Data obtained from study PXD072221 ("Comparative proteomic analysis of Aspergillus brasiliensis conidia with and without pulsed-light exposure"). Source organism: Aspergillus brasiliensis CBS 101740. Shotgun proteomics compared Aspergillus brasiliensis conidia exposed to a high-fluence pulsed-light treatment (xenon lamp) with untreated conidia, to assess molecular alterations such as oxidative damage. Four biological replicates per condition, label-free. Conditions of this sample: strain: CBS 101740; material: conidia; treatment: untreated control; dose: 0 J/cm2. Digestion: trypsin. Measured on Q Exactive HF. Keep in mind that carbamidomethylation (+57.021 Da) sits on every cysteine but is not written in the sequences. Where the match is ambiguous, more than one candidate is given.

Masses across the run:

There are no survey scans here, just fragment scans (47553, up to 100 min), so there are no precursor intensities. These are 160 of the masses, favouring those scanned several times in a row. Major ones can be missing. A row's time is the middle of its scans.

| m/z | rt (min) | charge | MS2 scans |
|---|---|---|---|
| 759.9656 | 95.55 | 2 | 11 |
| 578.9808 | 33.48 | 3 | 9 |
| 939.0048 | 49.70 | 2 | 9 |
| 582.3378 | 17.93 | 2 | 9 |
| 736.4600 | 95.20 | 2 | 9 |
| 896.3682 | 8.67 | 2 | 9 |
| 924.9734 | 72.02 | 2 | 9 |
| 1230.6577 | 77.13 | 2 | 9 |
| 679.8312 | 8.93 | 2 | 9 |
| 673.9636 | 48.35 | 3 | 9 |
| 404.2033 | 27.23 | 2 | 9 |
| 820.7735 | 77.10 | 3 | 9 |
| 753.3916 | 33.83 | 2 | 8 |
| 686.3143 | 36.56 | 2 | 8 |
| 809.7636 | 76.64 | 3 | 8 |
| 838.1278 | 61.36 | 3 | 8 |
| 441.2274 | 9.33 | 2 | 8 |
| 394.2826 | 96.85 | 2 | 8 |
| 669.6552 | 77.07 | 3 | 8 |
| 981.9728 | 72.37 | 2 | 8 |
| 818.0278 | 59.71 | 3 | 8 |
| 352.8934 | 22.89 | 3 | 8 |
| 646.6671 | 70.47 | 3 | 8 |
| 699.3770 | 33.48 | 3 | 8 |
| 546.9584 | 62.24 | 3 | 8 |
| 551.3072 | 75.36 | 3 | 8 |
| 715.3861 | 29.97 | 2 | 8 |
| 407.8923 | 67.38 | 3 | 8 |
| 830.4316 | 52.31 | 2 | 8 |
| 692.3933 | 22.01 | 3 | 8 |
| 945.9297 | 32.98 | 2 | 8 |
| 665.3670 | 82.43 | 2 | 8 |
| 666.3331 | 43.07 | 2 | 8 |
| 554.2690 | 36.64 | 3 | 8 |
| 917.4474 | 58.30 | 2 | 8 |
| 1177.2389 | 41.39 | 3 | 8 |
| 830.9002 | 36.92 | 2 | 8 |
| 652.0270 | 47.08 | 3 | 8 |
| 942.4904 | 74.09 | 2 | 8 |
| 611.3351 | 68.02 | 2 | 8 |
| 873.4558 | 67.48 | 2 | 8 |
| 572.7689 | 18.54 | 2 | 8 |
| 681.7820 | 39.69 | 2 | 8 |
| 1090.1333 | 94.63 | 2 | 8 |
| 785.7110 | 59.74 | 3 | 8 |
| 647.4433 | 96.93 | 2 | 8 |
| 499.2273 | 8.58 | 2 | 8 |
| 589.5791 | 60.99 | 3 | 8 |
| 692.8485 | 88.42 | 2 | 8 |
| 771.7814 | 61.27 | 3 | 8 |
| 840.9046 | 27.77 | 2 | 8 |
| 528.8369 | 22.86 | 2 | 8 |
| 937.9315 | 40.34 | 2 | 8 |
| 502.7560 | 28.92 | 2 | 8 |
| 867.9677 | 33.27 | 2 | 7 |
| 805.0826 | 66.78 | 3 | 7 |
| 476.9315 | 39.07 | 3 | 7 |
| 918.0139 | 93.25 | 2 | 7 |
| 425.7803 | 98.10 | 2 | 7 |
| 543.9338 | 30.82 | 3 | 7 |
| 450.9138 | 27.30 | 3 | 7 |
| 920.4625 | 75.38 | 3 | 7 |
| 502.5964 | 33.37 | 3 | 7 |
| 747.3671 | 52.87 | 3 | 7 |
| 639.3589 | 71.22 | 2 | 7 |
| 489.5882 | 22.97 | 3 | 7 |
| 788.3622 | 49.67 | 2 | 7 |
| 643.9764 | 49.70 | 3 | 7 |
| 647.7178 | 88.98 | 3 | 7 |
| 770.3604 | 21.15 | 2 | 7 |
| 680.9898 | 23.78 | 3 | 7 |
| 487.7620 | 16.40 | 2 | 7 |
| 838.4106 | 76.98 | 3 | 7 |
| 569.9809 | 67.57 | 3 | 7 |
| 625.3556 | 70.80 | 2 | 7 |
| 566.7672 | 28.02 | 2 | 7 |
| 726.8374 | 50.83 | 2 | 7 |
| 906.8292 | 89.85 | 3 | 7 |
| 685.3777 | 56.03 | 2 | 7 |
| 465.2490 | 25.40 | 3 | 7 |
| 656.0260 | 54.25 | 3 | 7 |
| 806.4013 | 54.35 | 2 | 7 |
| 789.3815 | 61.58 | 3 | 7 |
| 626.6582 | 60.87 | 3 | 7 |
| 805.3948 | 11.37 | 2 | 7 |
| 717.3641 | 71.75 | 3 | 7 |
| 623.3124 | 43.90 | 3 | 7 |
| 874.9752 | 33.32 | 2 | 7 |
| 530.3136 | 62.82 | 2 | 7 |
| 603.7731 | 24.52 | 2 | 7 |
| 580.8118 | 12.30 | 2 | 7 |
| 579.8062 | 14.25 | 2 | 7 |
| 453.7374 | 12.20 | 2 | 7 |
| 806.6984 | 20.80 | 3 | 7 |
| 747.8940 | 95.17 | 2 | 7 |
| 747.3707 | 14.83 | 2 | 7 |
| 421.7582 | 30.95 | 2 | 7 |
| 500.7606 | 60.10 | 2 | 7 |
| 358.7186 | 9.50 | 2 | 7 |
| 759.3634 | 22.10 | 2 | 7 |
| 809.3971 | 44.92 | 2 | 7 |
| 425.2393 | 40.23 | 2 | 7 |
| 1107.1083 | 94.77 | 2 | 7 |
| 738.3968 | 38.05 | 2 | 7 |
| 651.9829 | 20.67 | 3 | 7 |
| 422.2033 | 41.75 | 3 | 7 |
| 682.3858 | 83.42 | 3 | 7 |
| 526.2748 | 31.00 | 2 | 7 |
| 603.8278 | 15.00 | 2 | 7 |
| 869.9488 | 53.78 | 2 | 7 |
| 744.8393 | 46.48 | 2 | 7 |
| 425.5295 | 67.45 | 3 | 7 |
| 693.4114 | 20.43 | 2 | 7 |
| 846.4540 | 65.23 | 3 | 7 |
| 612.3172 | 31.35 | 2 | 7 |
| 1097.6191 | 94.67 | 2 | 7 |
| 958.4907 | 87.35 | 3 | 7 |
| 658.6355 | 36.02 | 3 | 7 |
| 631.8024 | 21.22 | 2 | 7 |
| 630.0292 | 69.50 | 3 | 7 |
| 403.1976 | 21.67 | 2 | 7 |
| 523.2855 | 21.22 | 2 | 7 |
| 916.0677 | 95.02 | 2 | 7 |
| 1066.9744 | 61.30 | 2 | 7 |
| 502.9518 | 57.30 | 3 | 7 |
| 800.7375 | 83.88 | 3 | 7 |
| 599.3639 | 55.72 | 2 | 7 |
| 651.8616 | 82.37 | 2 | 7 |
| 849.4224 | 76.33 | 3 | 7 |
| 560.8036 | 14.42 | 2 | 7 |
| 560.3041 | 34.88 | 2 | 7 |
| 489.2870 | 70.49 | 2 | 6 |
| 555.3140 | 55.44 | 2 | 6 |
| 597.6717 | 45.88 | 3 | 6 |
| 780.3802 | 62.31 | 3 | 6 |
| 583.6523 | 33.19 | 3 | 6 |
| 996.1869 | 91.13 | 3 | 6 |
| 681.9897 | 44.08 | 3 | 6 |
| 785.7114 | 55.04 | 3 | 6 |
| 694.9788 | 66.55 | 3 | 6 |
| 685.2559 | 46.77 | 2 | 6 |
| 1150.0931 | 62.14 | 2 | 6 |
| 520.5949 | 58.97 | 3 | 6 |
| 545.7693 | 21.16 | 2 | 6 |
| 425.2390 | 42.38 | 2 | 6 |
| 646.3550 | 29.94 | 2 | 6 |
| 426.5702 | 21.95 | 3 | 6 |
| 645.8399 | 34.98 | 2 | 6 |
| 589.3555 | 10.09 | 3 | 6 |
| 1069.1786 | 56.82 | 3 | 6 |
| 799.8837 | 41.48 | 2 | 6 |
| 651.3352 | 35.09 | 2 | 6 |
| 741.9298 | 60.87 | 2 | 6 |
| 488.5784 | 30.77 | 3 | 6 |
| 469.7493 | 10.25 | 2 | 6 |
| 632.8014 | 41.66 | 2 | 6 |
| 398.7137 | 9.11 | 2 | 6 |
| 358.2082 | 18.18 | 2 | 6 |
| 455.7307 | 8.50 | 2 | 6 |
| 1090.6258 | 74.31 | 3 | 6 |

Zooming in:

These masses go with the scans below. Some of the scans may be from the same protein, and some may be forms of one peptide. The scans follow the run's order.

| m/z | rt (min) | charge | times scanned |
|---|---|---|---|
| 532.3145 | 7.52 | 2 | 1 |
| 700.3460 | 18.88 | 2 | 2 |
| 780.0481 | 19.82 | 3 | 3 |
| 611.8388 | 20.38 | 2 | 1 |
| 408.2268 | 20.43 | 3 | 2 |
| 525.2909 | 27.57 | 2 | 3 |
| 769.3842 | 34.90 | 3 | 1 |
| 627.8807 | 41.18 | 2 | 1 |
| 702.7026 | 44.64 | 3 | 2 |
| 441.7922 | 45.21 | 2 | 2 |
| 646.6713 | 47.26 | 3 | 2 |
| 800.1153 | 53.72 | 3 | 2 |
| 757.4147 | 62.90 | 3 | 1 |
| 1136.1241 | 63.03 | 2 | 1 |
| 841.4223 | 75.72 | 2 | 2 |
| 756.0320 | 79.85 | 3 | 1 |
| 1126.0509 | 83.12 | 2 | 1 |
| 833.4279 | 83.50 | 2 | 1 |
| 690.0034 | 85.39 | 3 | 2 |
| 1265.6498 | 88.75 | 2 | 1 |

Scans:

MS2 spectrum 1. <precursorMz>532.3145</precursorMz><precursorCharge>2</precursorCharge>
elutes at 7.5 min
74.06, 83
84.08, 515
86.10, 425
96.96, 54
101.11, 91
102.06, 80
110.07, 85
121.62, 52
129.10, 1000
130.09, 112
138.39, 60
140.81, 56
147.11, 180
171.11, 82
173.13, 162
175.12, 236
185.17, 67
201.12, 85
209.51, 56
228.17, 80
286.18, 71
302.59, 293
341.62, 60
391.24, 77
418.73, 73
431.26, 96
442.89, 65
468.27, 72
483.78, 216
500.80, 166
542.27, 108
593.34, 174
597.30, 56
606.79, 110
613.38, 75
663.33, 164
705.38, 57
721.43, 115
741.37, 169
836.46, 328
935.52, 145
Peaks accounted for:
175.12 y1
593.34 y5
721.43 y6
836.46 y7
418.73 y7^2
935.52 y8
468.27 y8^2
228.17 b2
705.38 b6
101.11 a1
84.08 immonium K-NH3
86.10 immonium L/I
Candidate sequences:
  KVDKAYALR (0.99)

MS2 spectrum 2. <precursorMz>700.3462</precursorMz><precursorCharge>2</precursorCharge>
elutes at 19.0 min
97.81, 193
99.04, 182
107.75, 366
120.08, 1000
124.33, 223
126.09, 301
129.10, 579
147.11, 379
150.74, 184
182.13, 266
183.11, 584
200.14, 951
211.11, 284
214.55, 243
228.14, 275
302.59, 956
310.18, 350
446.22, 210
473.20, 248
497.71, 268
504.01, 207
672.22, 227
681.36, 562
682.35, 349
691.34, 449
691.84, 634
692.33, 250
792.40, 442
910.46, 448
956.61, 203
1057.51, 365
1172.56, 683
Peaks accounted for:
147.11 y1
310.18 y2
681.36 y6
910.46 y8
1172.56 y10
228.14 b2
129.10 y1-H2O
792.40 y7-NH3
211.11 b2-NH3
473.20 b4-NH3
200.14 a2
691.34 prec-H2O^2
691.84 prec-NH3^2
120.08 immonium F
Candidate sequences:
  QVDFTQGGKEYK (0.90)

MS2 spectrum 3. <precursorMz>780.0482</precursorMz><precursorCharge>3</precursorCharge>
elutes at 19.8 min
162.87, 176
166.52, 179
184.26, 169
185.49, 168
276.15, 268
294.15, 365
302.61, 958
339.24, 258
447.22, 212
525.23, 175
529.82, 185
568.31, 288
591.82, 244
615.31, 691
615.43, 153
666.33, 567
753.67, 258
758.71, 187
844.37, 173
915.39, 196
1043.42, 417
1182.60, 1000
Peaks accounted for:
447.22 y4
615.31 y6
844.37 y8
1182.60 y11
591.82 y11^2
294.15 b3
915.39 b10
1043.42 b11
276.15 b3-H2O
758.71 prec-CH4SO^3
339.24 PIK internal
568.31 PIKND internal
Candidate sequences:
  GVHAM[Oxidation]GGM[Oxidation]AAQIPIKNDPAANDK (0.90)

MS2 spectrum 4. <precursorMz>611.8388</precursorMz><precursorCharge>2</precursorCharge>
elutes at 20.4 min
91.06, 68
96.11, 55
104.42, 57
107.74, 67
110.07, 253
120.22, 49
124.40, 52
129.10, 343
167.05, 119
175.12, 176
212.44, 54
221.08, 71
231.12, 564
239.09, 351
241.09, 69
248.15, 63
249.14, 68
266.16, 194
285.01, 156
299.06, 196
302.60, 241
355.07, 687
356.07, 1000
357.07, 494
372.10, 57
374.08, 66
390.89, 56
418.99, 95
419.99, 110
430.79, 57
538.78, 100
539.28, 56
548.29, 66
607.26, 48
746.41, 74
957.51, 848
Peaks accounted for:
175.12 y1
746.41 y6
957.51 y8
266.16 b2
538.78 y9-H2O^2
539.28 y9-NH3^2
248.15 b2-H2O
249.14 b2-NH3
110.07 immonium H
Candidate sequences:
  KHPNFVLPDR (0.90)

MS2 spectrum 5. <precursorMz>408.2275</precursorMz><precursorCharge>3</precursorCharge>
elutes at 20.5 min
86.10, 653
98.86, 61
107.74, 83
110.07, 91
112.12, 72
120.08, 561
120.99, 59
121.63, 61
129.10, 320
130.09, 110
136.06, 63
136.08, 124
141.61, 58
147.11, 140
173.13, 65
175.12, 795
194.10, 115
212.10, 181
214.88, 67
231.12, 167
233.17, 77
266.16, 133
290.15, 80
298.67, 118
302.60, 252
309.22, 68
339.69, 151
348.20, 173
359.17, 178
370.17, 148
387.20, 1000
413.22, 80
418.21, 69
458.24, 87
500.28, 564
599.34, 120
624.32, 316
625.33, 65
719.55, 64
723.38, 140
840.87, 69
Peaks accounted for:
175.12 y1
290.15 y2
387.20 y3
194.10 y3^2
500.28 y4
599.34 y5
266.16 b2
624.32 b5
723.38 b6
370.17 y3-NH3
212.10 PN internal
359.17 PNF internal
458.24 PNFV internal
86.10 immonium L/I
110.07 immonium H
120.08 immonium F
Candidate sequences:
  KHPNFVLPDR (0.99)

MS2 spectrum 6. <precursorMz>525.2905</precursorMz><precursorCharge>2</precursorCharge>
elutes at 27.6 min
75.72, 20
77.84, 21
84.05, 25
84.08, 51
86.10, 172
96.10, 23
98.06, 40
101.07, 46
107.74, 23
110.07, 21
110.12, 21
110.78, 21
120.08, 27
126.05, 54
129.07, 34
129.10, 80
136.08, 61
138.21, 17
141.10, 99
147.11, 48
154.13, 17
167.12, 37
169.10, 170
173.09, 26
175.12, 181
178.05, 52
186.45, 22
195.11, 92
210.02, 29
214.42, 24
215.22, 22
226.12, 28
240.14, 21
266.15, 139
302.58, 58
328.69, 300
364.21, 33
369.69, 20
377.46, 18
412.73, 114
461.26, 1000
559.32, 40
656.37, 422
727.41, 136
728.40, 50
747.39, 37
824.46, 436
Peaks accounted for:
175.12 y1
559.32 y5
656.37 y6
328.69 y6^2
727.41 y7
364.21 y7^2
824.46 y8
412.73 y8^2
461.26 y9^2
129.07 b2
226.12 b3
101.07 a2
141.10 AP-CO internal
167.12 PP-CO internal
169.10 AP internal
195.11 PP internal
266.15 APP internal
86.10 immonium L/I
Candidate sequences:
  GAPPAPGLVDR (0.99)

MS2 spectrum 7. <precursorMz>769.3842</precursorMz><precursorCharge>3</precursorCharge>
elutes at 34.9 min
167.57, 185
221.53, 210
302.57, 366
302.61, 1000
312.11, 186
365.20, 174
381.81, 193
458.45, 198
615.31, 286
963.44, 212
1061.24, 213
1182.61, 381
Peaks accounted for:
615.31 y6
1182.61 y11
365.20 b4
Candidate sequences:
  GVHAMGGMAAQIPIKNDPAANDK (0.60)
  other (0.40)

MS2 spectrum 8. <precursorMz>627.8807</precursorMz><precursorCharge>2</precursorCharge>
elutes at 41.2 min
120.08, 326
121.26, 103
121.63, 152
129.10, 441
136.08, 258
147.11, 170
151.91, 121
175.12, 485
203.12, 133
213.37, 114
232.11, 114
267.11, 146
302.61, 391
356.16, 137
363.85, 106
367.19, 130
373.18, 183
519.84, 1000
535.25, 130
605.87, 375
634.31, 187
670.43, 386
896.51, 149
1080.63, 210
Peaks accounted for:
175.12 y1
670.43 y6
519.84 y9^2
373.18 b3
896.51 b8
1080.63 b10
356.16 b3-NH3
Candidate sequences:
  TDRVLPTLIAR (0.99)

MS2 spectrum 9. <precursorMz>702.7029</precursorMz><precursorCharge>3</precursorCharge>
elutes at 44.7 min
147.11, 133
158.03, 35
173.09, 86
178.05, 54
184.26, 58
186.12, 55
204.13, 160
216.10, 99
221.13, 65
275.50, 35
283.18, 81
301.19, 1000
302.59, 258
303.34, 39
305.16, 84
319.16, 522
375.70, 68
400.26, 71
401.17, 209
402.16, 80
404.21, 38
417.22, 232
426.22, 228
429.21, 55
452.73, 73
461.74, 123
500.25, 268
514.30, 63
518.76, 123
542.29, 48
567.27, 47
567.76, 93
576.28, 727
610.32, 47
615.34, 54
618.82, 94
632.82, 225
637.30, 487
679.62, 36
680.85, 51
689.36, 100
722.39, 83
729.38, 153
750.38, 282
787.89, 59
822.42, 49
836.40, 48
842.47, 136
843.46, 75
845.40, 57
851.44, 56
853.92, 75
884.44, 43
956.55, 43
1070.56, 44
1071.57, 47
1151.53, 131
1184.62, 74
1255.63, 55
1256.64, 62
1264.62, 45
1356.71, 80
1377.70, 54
Peaks accounted for:
147.11 y1
204.13 y2
301.19 y3
400.26 y4
514.30 y5
615.34 y6
729.38 y7
842.47 y8
1184.62 y11
1356.71 y13
401.17 b3
500.25 b4
637.30 b5
319.16 b5^2
750.38 b6
375.70 b6^2
851.44 b7
426.22 b7^2
461.74 b8^2
518.76 b9^2
1151.53 b10
576.28 b10^2
1264.62 b11
632.82 b11^2
1377.70 b12
689.36 b12^2
853.92 b15^2
186.12 y2-H2O
283.18 y3-H2O
417.22 b7-H2O^2
452.73 b8-H2O^2
567.27 b10-H2O^2
567.76 b10-NH3^2
680.85 b12-NH3^2
787.89 b14-H2O^2
845.40 b15-NH3^2
722.39 a6
173.09 TA internal
216.10 NT internal
402.16 TAND internal
429.21 NTNV internal
Candidate sequences:
  REDVHITANDLLNTNVPGK (0.99)

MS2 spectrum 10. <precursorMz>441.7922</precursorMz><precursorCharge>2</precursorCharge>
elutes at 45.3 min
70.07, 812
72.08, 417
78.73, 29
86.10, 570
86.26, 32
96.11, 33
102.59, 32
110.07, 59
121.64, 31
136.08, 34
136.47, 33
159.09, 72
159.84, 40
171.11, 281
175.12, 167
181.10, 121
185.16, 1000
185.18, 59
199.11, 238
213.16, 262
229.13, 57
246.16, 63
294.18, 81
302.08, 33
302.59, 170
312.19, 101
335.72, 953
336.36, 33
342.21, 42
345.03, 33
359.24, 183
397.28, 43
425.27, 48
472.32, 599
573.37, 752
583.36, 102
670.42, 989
Peaks accounted for:
175.12 y1
246.16 y2
359.24 y3
472.32 y4
573.37 y5
670.42 y6
335.72 y6^2
213.16 b2
229.13 y2-NH3
342.21 y3-NH3
185.16 a2
171.11 PT-CO internal
181.10 PT-H2O internal
199.11 PT internal
294.18 LPT-H2O internal
312.19 LPT internal
425.27 LPTL internal
70.07 immonium P
72.08 immonium V
86.10 immonium L/I
Candidate sequences:
  VLPTLIAR (0.99)

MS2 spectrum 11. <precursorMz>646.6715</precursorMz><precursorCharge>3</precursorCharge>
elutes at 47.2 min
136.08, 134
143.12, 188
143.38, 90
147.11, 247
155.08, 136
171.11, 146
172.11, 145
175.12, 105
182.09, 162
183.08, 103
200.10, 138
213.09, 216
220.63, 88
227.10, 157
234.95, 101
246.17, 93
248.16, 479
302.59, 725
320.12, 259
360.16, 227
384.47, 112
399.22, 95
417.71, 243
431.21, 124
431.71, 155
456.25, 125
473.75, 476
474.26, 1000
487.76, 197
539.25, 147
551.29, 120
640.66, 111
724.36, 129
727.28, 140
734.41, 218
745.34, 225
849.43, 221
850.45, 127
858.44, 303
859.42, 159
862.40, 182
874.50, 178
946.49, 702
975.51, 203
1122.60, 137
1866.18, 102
Peaks accounted for:
147.11 y1
248.16 y2
474.26 y4
734.41 y6
849.43 y7
946.49 y8
473.75 y8^2
200.10 b2
456.25 y4-H2O
182.09 b2-H2O
183.08 b2-NH3
539.25 b5-H2O
724.36 b7-H2O
862.40 b8-NH3
431.21 b8-H2O^2
431.71 b8-NH3^2
487.76 b9-H2O^2
172.11 a2
640.66 prec-H2O^3
213.09 PD internal
227.10 PE internal
360.16 PDF internal
Candidate sequences:
  QAEIDKGHLPDFLPETK (0.90)

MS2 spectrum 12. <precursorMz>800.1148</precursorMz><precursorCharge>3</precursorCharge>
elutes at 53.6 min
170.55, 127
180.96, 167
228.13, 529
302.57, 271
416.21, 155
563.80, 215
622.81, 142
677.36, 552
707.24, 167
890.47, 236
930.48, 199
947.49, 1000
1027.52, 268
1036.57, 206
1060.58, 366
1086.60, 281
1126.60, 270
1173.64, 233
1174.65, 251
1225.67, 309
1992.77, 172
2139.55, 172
Peaks accounted for:
677.36 y6
890.47 y8
947.49 y9
1060.58 y10
1173.64 y11
1036.57 y19^2
228.13 b2
1027.52 b9
1126.60 b10
563.80 b10^2
1225.67 b11
930.48 y9-NH3
1174.65 y11 M+1
Candidate sequences:
  VQVDTQLKDVVILGNVSSEARK (0.90)

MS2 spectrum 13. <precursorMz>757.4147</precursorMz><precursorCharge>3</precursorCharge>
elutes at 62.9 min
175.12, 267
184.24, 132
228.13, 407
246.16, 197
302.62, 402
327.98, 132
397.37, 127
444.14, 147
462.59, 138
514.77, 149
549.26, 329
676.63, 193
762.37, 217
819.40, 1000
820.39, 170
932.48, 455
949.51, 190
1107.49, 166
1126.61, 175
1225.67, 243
Against scan 12, this peptide measures about 128.10 Da lighter. Recurring here: that scan's b2, b10 and b11. Shifted by that mass: scan 12's y6 to 549.26 (y5 here), y8 to 762.37 (y7 here), y9 to 819.40 (y8 here), y10 to 932.48 (y9 here).
Peaks accounted for:
175.12 y1
246.16 y2
549.26 y5
762.37 y7
819.40 y8
932.48 y9
228.13 b2
1126.61 b10
1225.67 b11
514.77 y10-NH3^2
Candidate sequences:
  VQVDTQLKDVVILGNVSSEAR (0.90)

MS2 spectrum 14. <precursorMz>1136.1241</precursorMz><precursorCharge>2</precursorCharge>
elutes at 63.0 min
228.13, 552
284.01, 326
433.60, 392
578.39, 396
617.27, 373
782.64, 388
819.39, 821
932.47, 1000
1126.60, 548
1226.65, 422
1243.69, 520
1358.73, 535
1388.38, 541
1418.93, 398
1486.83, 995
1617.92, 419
Peaks accounted for:
819.39 y8
932.47 y9
1243.69 y12
1358.73 y13
1486.83 y14
228.13 b2
1126.60 b10
1226.65 y12-NH3
Candidate sequences:
  VQVDTQLKDVVILGNVSSEAR via the M+1 peak (0.90)

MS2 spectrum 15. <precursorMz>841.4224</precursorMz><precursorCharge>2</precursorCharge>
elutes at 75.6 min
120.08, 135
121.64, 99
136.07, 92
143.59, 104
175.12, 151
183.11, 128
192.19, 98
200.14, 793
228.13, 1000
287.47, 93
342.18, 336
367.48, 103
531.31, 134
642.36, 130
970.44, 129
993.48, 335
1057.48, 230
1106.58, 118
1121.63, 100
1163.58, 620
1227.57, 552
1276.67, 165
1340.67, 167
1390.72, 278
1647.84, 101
Peaks accounted for:
175.12 y1
531.31 y4
970.44 y7
1057.48 y8
1227.57 y10
1340.67 y11
228.13 b2
342.18 b3
993.48 y8-CH4SO
1163.58 y10-CH4SO
1276.67 y11-CH4SO
1390.72 y12-CH4SO
200.14 a2
136.07 immonium Y
Candidate sequences:
  NLNIGLSYM[Oxidation]EGWLR (0.99)

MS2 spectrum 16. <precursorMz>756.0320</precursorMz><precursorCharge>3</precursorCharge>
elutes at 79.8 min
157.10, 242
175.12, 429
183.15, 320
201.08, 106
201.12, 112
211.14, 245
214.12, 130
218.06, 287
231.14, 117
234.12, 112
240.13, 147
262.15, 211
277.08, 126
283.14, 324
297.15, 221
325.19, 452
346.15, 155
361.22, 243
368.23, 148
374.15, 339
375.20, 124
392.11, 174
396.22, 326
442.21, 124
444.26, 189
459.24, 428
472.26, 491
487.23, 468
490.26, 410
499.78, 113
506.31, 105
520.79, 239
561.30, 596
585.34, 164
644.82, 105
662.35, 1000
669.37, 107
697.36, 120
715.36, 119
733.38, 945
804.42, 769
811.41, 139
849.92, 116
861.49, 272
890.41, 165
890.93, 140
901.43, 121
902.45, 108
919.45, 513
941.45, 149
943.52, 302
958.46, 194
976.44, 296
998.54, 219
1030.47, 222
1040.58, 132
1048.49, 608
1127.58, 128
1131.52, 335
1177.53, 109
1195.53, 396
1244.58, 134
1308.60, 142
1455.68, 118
Peaks accounted for:
175.12 y1
262.15 y2
361.22 y3
490.26 y4
561.30 y5
662.35 y6
733.38 y7
804.42 y8
919.45 y9
1048.49 y10
1195.53 y11
1308.60 y12
1455.68 y13
157.10 b2
214.12 b3
374.15 b4
487.23 b5
697.36 b7
811.41 b8
472.26 y4-H2O
901.43 y9-H2O
1030.47 y10-H2O
1131.52 y11-CH4SO
941.45 b9-NH3
346.15 a4
459.24 a5
183.15 IP-CO internal
201.08 AE internal
211.14 IP internal
218.06 GC internal
277.08 M[Oxidation]E internal
325.19 PIN internal
392.11 M[Oxidation]ED internal
585.34 PINFL internal
Candidate sequences:
  GVGCIPINFLM[Oxidation]EDAATAEVSR (0.99)

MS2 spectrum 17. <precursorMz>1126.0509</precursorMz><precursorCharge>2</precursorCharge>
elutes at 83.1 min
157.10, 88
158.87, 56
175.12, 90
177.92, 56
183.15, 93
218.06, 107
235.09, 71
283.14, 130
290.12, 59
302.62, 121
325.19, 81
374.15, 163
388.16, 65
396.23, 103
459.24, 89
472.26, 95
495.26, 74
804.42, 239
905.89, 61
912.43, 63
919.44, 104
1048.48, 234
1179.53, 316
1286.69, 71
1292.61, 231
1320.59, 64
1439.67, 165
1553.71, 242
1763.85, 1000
Peaks accounted for:
175.12 y1
804.42 y8
919.44 y9
1048.48 y10
1179.53 y11
1292.61 y12
1439.67 y13
1553.71 y14
1763.85 y16
157.10 b2
374.15 b4
218.06 GC internal
325.19 PIN internal
472.26 PINF internal
Candidate sequences:
  GVGCIPINFLMEDAATAEVSR via the M+1 peak (0.99)

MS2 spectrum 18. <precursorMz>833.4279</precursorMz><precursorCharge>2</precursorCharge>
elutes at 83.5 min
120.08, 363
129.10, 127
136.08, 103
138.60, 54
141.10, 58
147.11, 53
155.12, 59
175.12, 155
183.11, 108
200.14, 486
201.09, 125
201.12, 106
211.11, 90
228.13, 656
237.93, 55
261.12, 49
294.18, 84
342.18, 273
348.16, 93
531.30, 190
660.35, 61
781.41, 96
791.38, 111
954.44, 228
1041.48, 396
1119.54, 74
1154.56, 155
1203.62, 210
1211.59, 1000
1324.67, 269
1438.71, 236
Against scan 15, this peptide measures about 15.99 Da lighter. The peaks in common include that scan's b2, b3, y1 and y4. Moved by the same mass: scan 15's y7 to 954.44, y8 to 1041.48, y10 to 1211.59, y11 to 1324.67.
Peaks accounted for:
175.12 y1
531.30 y4
660.35 y5
791.38 y6
954.44 y7
1041.48 y8
1154.56 y9
1211.59 y10
1324.67 y11
1438.71 y12
228.13 b2
342.18 b3
211.11 b2-NH3
200.14 a2
183.11 LS-H2O internal
201.12 LS internal
136.08 immonium Y
Candidate sequences:
  NLNIGLSYMEGWLR (0.99)

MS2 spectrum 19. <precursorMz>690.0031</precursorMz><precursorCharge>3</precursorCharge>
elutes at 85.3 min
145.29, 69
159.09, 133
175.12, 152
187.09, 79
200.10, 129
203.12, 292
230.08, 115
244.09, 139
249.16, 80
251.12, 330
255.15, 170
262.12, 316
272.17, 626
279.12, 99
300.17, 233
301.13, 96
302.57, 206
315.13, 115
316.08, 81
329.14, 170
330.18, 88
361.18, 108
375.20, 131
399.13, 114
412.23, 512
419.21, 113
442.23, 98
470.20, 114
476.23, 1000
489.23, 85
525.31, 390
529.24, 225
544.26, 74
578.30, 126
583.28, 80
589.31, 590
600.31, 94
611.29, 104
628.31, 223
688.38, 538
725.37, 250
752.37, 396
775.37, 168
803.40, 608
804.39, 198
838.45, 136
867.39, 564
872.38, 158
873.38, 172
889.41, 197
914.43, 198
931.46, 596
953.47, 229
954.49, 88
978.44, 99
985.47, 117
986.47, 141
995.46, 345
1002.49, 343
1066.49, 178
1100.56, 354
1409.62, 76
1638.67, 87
Peaks accounted for:
175.12 y1
272.17 y2
419.21 y3
476.23 y4
589.31 y5
752.37 y6
867.39 y7
995.46 y8
1066.49 y9
300.17 b2
529.24 b4
628.31 b5
775.37 b6
889.41 b7
1002.49 b8
255.15 y2-NH3
412.23 y4-CH4SO
525.31 y5-CH4SO
803.40 y7-CH4SO
931.46 y8-CH4SO
978.44 y8-NH3
489.23 y8-H2O^2
872.38 b7-NH3
985.47 b8-NH3
600.31 a5
200.10 AQ internal
230.08 ND internal
244.09 QD internal
262.12 FN internal
315.13 AQD internal
329.14 NDV internal
361.18 VFN internal
375.20 FNL internal
159.09 immonium W
873.38 b7-NH3 M+1
986.47 b8-NH3 M+1
Candidate sequences:
  LWNDVFNLAQDYIGM[Oxidation]PR (0.99)

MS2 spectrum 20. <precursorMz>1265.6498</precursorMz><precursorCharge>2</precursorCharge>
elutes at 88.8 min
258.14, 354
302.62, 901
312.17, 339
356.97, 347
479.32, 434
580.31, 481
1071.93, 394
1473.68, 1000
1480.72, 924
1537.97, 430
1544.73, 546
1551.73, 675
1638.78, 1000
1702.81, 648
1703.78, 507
Peaks accounted for:
580.31 y4
1544.73 y12
1702.81 y14
258.14 b3
1480.72 y12-CH4SO
Candidate sequences:
  GTVLIETISAAFEM[Oxidation]DEIIYELR via the M+1 peak (0.60)
  other (0.40)

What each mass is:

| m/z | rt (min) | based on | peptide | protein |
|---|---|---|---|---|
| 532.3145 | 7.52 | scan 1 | KVDKAYALR | Malate synthase (A0A1L9UBU2) |
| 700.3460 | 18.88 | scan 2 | QVDFTQGGKEYK | Malate synthase (A0A1L9UBU2) |
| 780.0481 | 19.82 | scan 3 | GVHAM[Oxidation]GGM[Oxidation]AAQIPIKNDPAANDK | Malate synthase (A0A1L9UBU2) |
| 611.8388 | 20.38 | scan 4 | KHPNFVLPDR | Malate synthase (A0A1L9UBU2) |
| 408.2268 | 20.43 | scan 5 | KHPNFVLPDR | Malate synthase (A0A1L9UBU2) |
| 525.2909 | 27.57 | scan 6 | GAPPAPGLVDR | Malate synthase (A0A1L9UBU2) |
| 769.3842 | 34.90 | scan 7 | GVHAMGGMAAQIPIKNDPAANDK (uncertain) | Malate synthase (A0A1L9UBU2), if the peptide is right |
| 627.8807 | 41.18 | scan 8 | TDRVLPTLIAR | Malate synthase (A0A1L9UBU2) |
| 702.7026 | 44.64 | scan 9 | REDVHITANDLLNTNVPGK | Malate synthase (A0A1L9UBU2) |
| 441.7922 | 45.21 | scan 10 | VLPTLIAR | Malate synthase (A0A1L9UBU2) |
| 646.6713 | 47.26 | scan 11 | QAEIDKGHLPDFLPETK | Malate synthase (A0A1L9UBU2) |
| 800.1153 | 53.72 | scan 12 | VQVDTQLKDVVILGNVSSEARK | Malate synthase (A0A1L9UBU2) |
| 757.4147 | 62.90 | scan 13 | VQVDTQLKDVVILGNVSSEAR | Malate synthase (A0A1L9UBU2) |
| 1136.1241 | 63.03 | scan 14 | VQVDTQLKDVVILGNVSSEAR via the M+1 peak | Malate synthase (A0A1L9UBU2) |
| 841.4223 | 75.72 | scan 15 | NLNIGLSYM[Oxidation]EGWLR | Malate synthase (A0A1L9UBU2) |
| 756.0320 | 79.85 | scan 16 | GVGCIPINFLM[Oxidation]EDAATAEVSR | Malate synthase (A0A1L9UBU2) |
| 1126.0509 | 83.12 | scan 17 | GVGCIPINFLMEDAATAEVSR via the M+1 peak | Malate synthase (A0A1L9UBU2) |
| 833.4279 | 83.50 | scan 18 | NLNIGLSYMEGWLR | Malate synthase (A0A1L9UBU2) |
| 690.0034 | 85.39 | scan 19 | LWNDVFNLAQDYIGM[Oxidation]PR | Malate synthase (A0A1L9UBU2) |
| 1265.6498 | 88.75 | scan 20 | GTVLIETISAAFEM[Oxidation]DEIIYELR via the M+1 peak (uncertain) | Malate synthase (A0A1L9UBU2), if the peptide is right |

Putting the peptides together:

- Scans 1, 2, 3, 4, 5, 6, 8, 9, 10, 11, 12, 13, 14, 15, 16, 17, 18 and 19: 14 peptides of Malate synthase (ASPBRDRAFT_46355, A0A1L9UBU2). These scans cover residues 2-23, 55-71, 81-91, 144-155, 158-168, 226-242, 291-300, 325-347, 396-414, 423-457 and 475-483 of its 542 residues. Scans 7 and 20 may belong here too.